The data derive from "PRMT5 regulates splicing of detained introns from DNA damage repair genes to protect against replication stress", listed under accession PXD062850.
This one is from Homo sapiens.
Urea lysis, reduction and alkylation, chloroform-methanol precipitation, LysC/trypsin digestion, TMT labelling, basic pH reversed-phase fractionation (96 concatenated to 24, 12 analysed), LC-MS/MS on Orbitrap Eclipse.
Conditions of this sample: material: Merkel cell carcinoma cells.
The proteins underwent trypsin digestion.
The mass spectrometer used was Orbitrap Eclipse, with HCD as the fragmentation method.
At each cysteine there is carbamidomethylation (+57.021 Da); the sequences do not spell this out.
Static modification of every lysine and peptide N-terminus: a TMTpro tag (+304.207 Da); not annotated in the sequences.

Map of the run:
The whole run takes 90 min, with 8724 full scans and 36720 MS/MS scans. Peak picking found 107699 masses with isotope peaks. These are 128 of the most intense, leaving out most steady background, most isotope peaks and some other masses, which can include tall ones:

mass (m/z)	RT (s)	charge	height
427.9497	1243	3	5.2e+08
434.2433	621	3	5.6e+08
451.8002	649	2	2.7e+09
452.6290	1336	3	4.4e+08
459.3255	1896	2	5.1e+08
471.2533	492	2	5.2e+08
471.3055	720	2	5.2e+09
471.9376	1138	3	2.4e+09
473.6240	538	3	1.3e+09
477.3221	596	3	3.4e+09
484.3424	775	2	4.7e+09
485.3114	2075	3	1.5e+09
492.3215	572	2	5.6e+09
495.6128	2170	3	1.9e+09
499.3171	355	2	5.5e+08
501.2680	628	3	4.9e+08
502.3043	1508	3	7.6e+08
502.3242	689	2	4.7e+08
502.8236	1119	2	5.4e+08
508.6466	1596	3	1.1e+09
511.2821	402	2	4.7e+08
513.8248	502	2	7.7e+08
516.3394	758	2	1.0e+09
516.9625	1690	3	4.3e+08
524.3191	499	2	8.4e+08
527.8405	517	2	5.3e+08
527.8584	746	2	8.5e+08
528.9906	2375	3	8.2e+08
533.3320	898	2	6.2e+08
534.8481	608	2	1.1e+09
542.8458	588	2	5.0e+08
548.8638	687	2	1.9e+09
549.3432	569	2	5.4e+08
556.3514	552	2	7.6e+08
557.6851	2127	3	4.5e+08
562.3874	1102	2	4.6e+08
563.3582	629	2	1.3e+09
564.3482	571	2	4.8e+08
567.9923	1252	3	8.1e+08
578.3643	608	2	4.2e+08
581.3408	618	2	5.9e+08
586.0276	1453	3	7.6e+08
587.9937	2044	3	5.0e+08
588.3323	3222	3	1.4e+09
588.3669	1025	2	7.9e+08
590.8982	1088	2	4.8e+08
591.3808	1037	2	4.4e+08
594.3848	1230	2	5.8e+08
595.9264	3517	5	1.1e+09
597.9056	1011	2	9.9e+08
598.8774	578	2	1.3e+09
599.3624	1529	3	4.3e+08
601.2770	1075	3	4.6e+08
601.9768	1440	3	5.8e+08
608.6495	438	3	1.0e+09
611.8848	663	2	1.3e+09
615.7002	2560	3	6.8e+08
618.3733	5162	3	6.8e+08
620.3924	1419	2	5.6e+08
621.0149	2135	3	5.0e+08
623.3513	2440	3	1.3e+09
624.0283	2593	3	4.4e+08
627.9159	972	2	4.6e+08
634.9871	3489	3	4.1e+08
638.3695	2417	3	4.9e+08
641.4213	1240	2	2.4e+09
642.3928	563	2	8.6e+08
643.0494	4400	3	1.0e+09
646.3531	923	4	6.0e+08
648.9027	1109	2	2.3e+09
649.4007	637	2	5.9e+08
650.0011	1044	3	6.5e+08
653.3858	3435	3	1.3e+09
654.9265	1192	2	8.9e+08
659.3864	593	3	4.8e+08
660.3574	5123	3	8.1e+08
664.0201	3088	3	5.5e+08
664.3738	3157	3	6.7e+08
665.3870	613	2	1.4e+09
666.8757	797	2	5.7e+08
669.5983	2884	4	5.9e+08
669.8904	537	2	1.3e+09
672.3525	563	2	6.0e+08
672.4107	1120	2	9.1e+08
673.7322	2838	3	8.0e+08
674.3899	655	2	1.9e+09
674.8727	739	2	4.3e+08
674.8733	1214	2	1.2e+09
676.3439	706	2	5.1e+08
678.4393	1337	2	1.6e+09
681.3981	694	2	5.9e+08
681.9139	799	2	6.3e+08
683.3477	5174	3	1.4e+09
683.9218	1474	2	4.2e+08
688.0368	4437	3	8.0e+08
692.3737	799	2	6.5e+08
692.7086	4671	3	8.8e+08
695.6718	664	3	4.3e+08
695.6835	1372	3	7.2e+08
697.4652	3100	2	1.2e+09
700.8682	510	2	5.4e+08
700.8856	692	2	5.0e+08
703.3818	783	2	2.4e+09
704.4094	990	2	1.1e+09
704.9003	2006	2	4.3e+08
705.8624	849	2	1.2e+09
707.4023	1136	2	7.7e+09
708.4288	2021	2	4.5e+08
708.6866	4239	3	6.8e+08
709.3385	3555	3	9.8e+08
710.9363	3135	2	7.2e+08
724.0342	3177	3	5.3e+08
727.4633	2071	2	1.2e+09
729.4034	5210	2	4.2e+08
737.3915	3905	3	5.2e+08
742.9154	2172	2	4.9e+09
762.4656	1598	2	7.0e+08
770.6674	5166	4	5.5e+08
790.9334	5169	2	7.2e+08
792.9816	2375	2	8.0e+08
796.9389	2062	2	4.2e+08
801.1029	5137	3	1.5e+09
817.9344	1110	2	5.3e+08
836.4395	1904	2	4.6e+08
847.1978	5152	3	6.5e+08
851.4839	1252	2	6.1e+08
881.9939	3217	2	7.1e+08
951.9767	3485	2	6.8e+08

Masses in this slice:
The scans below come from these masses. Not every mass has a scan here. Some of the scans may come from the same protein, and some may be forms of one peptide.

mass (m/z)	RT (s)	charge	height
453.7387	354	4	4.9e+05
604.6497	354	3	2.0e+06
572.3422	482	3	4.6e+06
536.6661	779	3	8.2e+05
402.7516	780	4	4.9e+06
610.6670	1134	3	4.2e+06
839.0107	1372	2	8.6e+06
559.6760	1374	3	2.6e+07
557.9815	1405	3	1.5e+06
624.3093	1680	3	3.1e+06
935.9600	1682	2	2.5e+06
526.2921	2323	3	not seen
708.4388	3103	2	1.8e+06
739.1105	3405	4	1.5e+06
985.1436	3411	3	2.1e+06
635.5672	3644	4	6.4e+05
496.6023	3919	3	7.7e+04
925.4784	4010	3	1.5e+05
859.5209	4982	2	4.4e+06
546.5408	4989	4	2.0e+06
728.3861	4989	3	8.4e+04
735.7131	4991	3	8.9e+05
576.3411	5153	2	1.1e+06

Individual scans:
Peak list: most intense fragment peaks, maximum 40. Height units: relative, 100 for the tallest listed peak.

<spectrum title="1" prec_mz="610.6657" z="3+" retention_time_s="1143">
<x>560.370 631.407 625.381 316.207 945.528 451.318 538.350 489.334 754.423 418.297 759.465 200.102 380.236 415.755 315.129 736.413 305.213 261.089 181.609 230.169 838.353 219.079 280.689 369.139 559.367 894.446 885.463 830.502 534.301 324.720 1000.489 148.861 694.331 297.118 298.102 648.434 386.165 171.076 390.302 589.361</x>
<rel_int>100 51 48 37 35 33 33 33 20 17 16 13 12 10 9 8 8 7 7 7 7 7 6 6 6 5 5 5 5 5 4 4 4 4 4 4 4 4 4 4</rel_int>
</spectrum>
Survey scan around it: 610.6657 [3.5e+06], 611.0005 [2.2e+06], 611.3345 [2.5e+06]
Best match: LAAAQADMESSK
Match probability: 99%
Alternative assignments: none
From: Guanylate kinase (GUK1, Q16774)
Annotated peaks:
451.318 → y1
538.350 → y2
625.381 → y3
754.423 → y4
885.463 → y5
1000.489 → y6
418.297 → b1
489.334 → b2
560.370 → b3
631.407 → b4
759.465 → b5
830.502 → b6
945.528 → b7
736.413 → y4-H2O
390.302 → a1
200.102 → internal-AQ
261.089 → internal-ME
315.129 → internal-QAD
386.165 → internal-AQAD
305.213 → tag ion

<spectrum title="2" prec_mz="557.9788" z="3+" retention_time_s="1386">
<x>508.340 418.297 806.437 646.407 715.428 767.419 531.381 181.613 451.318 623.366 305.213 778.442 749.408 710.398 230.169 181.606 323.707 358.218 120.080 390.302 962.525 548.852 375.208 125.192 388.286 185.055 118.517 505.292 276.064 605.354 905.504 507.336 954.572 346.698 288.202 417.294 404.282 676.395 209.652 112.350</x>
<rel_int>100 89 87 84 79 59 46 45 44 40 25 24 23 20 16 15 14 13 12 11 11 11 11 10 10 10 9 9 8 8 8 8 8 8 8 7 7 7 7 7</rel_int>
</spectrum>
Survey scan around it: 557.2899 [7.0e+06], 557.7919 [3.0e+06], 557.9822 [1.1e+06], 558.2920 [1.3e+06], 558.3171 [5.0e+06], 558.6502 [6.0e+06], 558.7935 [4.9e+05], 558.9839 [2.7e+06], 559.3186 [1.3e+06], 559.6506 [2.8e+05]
Best match: IIDCVGSDGK
Match probability: 99%
Alternative assignments: none
From: Serine-protein kinase ATM (ATM, Q13315)
Annotated peaks:
451.318 → y1
508.340 → y2
623.366 → y3
710.398 → y4
767.419 → y5
418.297 → b1
531.381 → b2
646.407 → b3
806.437 → b4
905.504 → b5
962.525 → b6
605.354 → y3-H2O
346.698 → y4-H2O(2+)
749.408 → y5-H2O
375.208 → y5-H2O(2+)
390.302 → a1
778.442 → a4
276.064 → internal-DC
305.213 → tag ion

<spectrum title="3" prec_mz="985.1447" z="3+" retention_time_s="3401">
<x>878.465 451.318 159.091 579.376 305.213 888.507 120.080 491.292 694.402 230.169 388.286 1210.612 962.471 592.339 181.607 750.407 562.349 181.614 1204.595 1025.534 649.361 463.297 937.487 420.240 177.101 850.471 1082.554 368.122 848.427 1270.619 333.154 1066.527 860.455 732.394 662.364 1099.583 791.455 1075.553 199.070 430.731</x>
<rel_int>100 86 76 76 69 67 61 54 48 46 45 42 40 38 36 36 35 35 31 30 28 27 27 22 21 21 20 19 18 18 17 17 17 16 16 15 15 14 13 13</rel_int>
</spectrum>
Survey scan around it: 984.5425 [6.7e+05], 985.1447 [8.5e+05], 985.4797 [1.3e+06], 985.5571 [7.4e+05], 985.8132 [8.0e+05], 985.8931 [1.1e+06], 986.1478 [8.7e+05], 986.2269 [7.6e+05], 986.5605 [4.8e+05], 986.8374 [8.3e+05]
Best match: WTGTQFGQWDTAGFENEDQK
Match probability: 99%
Alternative assignments: none
From: Lysine-rich nucleolar protein 1 (KNOP1, Q1ED39)
Annotated peaks:
451.318 → y1
579.376 → y2
694.402 → y3
937.487 → y5
1066.527 → y6
1270.619 → y8
491.292 → b1
592.339 → b2
649.361 → b3
750.407 → b4
878.465 → b5
1025.534 → b6
1082.554 → b7
1210.612 → b8
562.349 → y2-NH3
732.394 → b4-H2O
860.455 → b5-H2O
463.297 → a1
850.471 → a5
333.154 → internal-QFG
120.080 → immonium F
159.091 → immonium W
305.213 → tag ion

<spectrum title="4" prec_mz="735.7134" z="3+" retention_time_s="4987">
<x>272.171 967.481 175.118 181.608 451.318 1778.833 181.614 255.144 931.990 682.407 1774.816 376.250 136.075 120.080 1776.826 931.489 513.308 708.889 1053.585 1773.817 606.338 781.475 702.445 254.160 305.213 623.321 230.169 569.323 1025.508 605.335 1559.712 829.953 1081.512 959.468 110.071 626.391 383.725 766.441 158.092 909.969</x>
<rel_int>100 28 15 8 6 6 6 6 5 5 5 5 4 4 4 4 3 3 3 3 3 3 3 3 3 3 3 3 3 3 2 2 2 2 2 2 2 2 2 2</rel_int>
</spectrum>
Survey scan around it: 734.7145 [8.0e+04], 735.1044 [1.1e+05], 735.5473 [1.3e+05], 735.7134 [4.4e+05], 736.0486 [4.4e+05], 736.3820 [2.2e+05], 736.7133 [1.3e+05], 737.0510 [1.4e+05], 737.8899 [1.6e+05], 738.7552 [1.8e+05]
Best match: AHLLAEVIENLECDPR with a sodium ion in place of a proton (+21.982 Da) (unlocalised)
Match probability: 90%
Alternative assignments: none
From: m7GpppX diphosphatase (DCPS, Q96C86)
Annotated peaks:
175.118 → y1
272.171 → y2
376.250 → b1
513.308 → b2
626.391 → b3
708.889 → b10(2+)
829.953 → b12(2+)
909.969 → b13(2+)
967.481 → b14(2+)
158.092 → y1-NH3
254.160 → y2-H2O
255.144 → y2-NH3
110.071 → immonium H
305.213 → tag ion

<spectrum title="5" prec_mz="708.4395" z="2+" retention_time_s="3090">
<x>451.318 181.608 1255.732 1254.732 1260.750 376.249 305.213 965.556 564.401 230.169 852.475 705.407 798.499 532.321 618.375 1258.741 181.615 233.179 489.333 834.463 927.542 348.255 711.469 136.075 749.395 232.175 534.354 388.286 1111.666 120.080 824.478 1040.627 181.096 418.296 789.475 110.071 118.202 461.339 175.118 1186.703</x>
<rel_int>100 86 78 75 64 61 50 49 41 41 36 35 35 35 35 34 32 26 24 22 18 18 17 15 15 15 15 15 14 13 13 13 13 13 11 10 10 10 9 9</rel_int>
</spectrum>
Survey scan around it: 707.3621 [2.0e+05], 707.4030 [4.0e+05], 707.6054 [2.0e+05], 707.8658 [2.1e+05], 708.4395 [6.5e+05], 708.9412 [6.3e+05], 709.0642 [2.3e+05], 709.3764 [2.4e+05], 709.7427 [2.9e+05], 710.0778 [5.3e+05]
Best match: ALESFIK
Match probability: 70%
Alternative assignments: none
Annotated peaks:
451.318 → y1
564.401 → y2
711.469 → y3
798.499 → y4
927.542 → y5
1040.627 → y6
376.249 → b1
489.333 → b2
618.375 → b3
705.407 → b4
852.475 → b5
965.556 → b6
834.463 → b5-H2O
348.255 → a1
461.339 → a2
824.478 → a5
120.080 → immonium F
305.213 → tag ion

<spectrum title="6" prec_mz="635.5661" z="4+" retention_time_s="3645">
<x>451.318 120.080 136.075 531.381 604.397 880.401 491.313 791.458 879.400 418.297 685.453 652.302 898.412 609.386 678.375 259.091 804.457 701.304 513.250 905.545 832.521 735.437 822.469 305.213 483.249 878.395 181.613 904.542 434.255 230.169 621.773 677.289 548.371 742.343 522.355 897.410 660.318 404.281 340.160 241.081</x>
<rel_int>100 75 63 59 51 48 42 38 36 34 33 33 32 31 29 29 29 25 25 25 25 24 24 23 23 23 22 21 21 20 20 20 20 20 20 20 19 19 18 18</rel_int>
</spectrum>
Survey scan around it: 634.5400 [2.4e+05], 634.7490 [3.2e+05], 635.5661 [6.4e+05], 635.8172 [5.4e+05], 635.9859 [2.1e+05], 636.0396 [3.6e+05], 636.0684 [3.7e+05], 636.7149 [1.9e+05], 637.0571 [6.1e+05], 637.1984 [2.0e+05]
Best match: VSIMSYALQAEMNHFHSNR
Match probability: 99%
Alternative assignments: none
From: Sorting nexin-9 (SNX9, Q9Y5X1)
Annotated peaks:
513.250 → y4
660.318 → y5
621.773 → y10(2+)
742.343 → y12(2+)
404.281 → b1
491.313 → b2
604.397 → b3
735.437 → b4
822.469 → b5
677.289 → y11-NH3(2+)
804.457 → b5-H2O
120.080 → immonium F
136.075 → immonium Y
305.213 → tag ion

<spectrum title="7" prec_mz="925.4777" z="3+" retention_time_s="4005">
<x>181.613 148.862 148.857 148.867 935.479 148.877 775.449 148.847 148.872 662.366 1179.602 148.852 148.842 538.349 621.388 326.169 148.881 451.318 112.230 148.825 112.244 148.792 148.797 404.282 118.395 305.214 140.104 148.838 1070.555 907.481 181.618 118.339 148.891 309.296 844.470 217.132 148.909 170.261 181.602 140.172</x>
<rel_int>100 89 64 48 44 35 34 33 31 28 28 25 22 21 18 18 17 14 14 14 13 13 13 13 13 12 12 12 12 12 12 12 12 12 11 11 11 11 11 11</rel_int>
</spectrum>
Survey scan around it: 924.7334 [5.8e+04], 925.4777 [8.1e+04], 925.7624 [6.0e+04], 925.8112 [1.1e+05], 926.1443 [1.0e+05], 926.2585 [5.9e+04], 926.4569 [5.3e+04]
Best match: VEELCPFPLDSLQQEM[Oxidation]SK
Match probability: 90%
Alternative assignments: none
From: 2-oxoadipate dehydrogenase complex component E1 (DHTKD1, Q96HY7)
Annotated peaks:
451.318 → y1
538.349 → y2
404.282 → b1
662.366 → b3
775.449 → b4
935.479 → b5
1179.602 → b7
621.388 → y3-CH4SO
907.481 → a5
326.169 → internal-PLD
305.214 → tag ion

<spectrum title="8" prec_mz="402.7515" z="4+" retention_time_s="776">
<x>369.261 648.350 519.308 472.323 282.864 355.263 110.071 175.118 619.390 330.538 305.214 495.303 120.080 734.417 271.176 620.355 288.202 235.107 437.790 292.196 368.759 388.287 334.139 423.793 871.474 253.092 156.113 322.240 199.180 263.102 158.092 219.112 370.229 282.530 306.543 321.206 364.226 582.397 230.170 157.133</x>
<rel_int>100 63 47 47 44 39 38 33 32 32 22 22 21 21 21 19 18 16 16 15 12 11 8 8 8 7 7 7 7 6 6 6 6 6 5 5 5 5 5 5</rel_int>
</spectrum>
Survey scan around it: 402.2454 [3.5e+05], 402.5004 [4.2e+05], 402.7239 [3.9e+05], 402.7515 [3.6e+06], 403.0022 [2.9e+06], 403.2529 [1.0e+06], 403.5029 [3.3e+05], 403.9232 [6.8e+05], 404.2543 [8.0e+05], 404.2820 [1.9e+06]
Best match: KHDFAIIR
Match probability: 99%
Alternative assignments: none
From: 2-oxoadipate dehydrogenase complex component E1 (DHTKD1, Q96HY7)
Annotated peaks:
175.118 → y1
288.202 → y2
472.323 → y4
619.390 → y5
734.417 → y6
871.474 → y7
369.261 → b1(2+)
437.790 → b2(2+)
292.196 → b2(3+)
495.303 → b3(2+)
330.538 → b3(3+)
158.092 → y1-NH3
271.176 → y2-NH3
219.112 → internal-FA
235.107 → internal-DF-CO
253.092 → internal-HD
263.102 → internal-DF
334.139 → internal-DFA
110.071 → immonium H
120.080 → immonium F
305.214 → tag ion

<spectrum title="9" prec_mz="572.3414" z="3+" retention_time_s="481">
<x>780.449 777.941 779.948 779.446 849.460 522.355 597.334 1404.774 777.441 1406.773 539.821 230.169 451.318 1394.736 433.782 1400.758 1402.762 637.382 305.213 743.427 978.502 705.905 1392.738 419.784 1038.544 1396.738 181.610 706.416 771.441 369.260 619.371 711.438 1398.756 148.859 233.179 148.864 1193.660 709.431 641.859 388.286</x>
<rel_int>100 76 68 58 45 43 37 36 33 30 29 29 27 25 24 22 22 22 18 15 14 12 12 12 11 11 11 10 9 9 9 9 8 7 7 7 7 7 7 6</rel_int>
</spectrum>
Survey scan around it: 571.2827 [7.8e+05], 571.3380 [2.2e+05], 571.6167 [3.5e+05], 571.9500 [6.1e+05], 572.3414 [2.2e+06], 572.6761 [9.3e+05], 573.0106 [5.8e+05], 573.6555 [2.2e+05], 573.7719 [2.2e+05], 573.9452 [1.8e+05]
Best match: KEPDDAK
Match probability: 99%
Alternative assignments: none
From: Neurofilament heavy polypeptide (NEFH, P12036)
Annotated peaks:
451.318 → y1
522.355 → y2
637.382 → y3
849.460 → y5
978.502 → y6
369.260 → b1(2+)
433.782 → b2(2+)
539.821 → b4(2+)
1193.660 → b5
597.334 → b5(2+)
619.371 → y3-H2O
305.213 → tag ion

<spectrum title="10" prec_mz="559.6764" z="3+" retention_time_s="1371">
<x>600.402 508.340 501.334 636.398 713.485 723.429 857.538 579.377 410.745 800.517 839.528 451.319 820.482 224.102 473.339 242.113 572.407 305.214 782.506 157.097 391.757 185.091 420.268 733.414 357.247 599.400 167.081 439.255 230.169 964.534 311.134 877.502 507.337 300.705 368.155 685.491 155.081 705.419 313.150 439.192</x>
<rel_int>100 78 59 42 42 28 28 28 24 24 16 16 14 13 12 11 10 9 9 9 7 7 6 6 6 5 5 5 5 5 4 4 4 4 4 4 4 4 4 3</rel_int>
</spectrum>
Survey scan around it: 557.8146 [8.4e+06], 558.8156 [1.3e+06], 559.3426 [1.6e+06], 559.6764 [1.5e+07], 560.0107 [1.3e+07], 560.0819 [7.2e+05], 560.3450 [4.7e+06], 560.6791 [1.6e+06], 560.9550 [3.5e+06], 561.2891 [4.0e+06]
Best match: PVVLSGPSGAGK
Match probability: 99%
Alternative assignments: none
From: Guanylate kinase (GUK1, Q16774)
Annotated peaks:
451.319 → y1
508.340 → y2
579.377 → y3
636.398 → y4
723.429 → y5
820.482 → y6
410.745 → y6(2+)
877.502 → y7
439.255 → y7(2+)
964.534 → y8
501.334 → b2
600.402 → b3
713.485 → b4
800.517 → b5
857.538 → b6
705.419 → y5-H2O
782.506 → b5-H2O
839.528 → b6-H2O
473.339 → a2
572.407 → a3
685.491 → a4
155.081 → internal-GP
157.097 → internal-PS-CO
167.081 → internal-PS-H2O
185.091 → internal-PS
224.102 → internal-SGP-H2O
242.113 → internal-SGP
313.150 → internal-PSGA
305.214 → tag ion

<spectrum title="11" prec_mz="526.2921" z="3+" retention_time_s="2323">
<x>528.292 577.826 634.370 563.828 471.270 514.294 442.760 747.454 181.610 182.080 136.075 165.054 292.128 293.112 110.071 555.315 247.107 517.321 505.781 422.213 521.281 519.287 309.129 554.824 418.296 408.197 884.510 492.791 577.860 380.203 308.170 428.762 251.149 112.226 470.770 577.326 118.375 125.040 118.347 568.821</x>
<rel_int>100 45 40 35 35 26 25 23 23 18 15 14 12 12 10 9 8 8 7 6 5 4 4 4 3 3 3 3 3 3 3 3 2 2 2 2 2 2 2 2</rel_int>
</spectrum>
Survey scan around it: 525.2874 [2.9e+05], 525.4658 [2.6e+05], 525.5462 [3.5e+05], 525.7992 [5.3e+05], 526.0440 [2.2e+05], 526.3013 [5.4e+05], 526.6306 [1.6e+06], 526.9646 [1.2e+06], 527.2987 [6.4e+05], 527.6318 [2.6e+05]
Best match: LTDIHGNVLQY
Match probability: 99%
Alternative assignments: none
From: 3'(2'),5'-bisphosphate nucleotidase 1 (BPNT1, O95861)
Annotated peaks:
182.080 → y1
418.296 → b1
634.370 → b3
747.454 → b4
884.510 → b5
442.760 → b5(2+)
471.270 → b6(2+)
528.292 → b7(2+)
577.826 → b8(2+)
292.128 → y2-H2O
293.112 → y2-NH3
519.287 → b7-H2O(2+)
568.821 → b8-H2O(2+)
251.149 → internal-IH
308.170 → internal-IHG
309.129 → internal-HGN
408.197 → internal-HGNV
422.213 → internal-IHGN
110.071 → immonium H
136.075 → immonium Y

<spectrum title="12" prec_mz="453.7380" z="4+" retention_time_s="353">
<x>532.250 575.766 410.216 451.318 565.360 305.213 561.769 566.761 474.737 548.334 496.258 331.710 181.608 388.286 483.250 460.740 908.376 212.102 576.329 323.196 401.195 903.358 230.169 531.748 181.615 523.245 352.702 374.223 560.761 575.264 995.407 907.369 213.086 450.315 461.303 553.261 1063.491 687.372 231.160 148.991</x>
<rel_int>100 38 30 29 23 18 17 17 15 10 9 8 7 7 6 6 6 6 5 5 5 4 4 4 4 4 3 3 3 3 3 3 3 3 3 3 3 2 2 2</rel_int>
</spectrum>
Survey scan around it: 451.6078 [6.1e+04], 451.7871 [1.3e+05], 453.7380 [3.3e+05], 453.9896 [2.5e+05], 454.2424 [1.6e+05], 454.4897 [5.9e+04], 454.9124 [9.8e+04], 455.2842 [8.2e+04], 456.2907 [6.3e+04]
Best match: RNEDEDSPNK
Match probability: 99%
Alternative assignments: none
From: Large ribosomal subunit protein eL31 (RPL31, P62899)
Annotated peaks:
451.318 → y1
565.360 → y2
331.710 → y3(2+)
231.160 → b1(2+)
352.702 → b3(2+)
410.216 → b4(2+)
474.737 → b5(2+)
1063.491 → b6
532.250 → b6(2+)
575.766 → b7(2+)
548.334 → y2-NH3
323.196 → y3-NH3(2+)
687.372 → b3-NH3
523.245 → b6-H2O(2+)
566.761 → b7-H2O(2+)
212.102 → internal-PN
305.213 → tag ion

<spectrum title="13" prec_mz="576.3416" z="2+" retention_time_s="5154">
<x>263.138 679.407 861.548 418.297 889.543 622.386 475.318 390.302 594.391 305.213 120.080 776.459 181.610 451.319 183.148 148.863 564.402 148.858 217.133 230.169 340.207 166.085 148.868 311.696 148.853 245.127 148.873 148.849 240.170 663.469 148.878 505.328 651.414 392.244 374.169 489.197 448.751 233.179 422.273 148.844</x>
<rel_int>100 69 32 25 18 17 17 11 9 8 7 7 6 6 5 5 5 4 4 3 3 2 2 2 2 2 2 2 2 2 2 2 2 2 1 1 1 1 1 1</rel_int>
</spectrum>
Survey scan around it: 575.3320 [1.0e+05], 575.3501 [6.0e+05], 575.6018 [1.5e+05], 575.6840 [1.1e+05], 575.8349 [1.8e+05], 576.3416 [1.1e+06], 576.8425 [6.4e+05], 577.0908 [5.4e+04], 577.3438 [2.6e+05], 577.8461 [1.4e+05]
Best match: IGFGPIPF
Match probability: 99%
Alternative assignments: none
From: Neurofilament heavy polypeptide (NEFH, P12036)
Annotated peaks:
166.085 → y1
263.138 → y2
418.297 → b1
475.318 → b2
622.386 → b3
679.407 → b4
776.459 → b5
889.543 → b6
245.127 → y2-H2O
390.302 → a1
594.391 → a3
651.414 → a4
861.548 → a6
120.080 → immonium F
305.213 → tag ion

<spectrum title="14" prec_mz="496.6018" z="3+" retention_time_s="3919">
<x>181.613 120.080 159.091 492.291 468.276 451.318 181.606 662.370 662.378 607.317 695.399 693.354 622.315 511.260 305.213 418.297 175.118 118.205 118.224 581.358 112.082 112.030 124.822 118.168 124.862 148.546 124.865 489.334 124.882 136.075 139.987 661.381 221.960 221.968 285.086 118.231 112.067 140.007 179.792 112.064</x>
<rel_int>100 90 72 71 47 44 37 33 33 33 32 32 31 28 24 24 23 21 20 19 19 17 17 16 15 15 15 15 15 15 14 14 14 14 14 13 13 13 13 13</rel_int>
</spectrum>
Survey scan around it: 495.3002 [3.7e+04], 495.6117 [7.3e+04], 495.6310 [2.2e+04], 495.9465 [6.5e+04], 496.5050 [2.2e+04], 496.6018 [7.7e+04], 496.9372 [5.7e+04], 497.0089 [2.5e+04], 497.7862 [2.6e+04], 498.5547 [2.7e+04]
Best match: YLNWDAVFR
Match probability: 99%
Alternative assignments: none
From: Serine-protein kinase ATM (ATM, Q13315)
Annotated peaks:
175.118 → y1
492.291 → y4
607.317 → y5
468.276 → b1
581.358 → b2
695.399 → b3
120.080 → immonium F
136.075 → immonium Y
159.091 → immonium W
305.213 → tag ion

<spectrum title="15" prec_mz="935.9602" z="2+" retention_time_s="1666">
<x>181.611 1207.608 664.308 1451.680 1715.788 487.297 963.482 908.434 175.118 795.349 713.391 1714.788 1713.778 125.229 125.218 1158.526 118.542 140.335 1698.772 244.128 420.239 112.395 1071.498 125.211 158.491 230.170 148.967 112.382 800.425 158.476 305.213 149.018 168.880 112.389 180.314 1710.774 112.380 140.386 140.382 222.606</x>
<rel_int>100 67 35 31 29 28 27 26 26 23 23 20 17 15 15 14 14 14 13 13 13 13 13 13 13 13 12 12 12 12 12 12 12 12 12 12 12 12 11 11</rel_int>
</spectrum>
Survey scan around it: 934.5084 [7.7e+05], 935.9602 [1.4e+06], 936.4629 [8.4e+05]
Best match: DEDMLYSPELAQR
Match probability: 99%
Alternative assignments: none
From: WW domain-binding protein 11 (WBP11, Q9Y2W2)
Annotated peaks:
175.118 → y1
487.297 → y4
713.391 → y6
800.425 → y7
963.482 → y8
1207.608 → y10
1451.680 → y12
420.239 → b1
664.308 → b3
795.349 → b4
908.434 → b5
1071.498 → b6
1158.526 → b7
305.213 → tag ion

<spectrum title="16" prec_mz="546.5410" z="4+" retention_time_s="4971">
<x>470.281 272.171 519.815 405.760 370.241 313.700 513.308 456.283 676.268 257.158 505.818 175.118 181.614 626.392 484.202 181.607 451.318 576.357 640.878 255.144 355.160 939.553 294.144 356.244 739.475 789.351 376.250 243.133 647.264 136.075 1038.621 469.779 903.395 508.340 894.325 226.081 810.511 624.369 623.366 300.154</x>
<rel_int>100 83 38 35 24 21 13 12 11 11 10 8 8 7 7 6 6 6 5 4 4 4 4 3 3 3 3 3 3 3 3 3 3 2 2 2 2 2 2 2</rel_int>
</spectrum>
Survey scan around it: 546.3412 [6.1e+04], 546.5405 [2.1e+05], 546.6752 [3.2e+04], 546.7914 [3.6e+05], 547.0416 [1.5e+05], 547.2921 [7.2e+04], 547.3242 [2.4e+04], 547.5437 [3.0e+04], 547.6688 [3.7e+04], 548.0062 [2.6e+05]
Compared with scan 4, the neutral mass is about 21.98 Da lighter. The peaks in common include that scan's b1, b2, b3, y1 and y2.
Best match: AHLLAEVIENLECDPR
Match probability: 99%
Alternative assignments: none
From: m7GpppX diphosphatase (DCPS, Q96C86)
Annotated peaks:
175.118 → y1
272.171 → y2
676.268 → y5
789.351 → y6
903.395 → y7
376.250 → b1
513.308 → b2
257.158 → b2(2+)
626.392 → b3
313.700 → b3(2+)
739.475 → b4
370.241 → b4(2+)
810.511 → b5
405.760 → b5(2+)
939.553 → b6
470.281 → b6(2+)
1038.621 → b7
519.815 → b7(2+)
576.357 → b8(2+)
640.878 → b9(2+)
255.144 → y2-NH3
243.133 → internal-IE
300.154 → internal-AEV

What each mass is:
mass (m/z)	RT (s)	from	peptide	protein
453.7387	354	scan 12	RNEDEDSPNK	RPL31
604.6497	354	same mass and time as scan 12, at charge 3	RNEDEDSPNK	RPL31
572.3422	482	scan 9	KEPDDAK	NEFH
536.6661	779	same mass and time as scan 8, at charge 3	KHDFAIIR	DHTKD1
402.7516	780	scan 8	KHDFAIIR	DHTKD1
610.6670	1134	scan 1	LAAAQADMESSK	GUK1
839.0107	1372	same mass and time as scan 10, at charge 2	PVVLSGPSGAGK	GUK1
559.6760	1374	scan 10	PVVLSGPSGAGK	GUK1
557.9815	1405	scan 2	IIDCVGSDGK	ATM
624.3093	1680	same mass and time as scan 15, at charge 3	DEDMLYSPELAQR	WBP11
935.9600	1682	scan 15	DEDMLYSPELAQR	WBP11
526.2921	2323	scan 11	LTDIHGNVLQY	BPNT1
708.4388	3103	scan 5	ALESFIK (uncertain)	-
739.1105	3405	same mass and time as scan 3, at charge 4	WTGTQFGQWDTAGFENEDQK	KNOP1
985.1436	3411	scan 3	WTGTQFGQWDTAGFENEDQK	KNOP1
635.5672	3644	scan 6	VSIMSYALQAEMNHFHSNR	SNX9
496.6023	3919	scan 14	YLNWDAVFR	ATM
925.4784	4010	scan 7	VEELCPFPLDSLQQEM[Oxidation]SK	DHTKD1
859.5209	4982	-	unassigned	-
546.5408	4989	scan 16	AHLLAEVIENLECDPR	DCPS
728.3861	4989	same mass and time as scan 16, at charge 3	AHLLAEVIENLECDPR	DCPS
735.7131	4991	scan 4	AHLLAEVIENLECDPR + a sodium ion in place of a proton (+21.982 Da) (site open)	DCPS
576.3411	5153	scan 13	IGFGPIPF	NEFH

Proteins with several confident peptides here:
- Scans 1 and 10: 2 peptides of Guanylate kinase (GUK1, Q16774). These scans cover residues 6-17 and 149-160 of its 197 residues.
- Scans 2 and 14: 2 peptides of Serine-protein kinase ATM (ATM, Q13315). These scans cover residues 54-62 and 2701-2710 of its 3056 residues.
- Scans 7 and 8: 2 peptides of 2-oxoadipate dehydrogenase complex component E1 (DHTKD1, Q96HY7). These scans cover residues 827-852 of its 919 residues.
- Scans 9 and 13: 2 peptides of Neurofilament heavy polypeptide (NEFH, P12036). These scans cover residues 413-420 and 931-937 of its 1020 residues.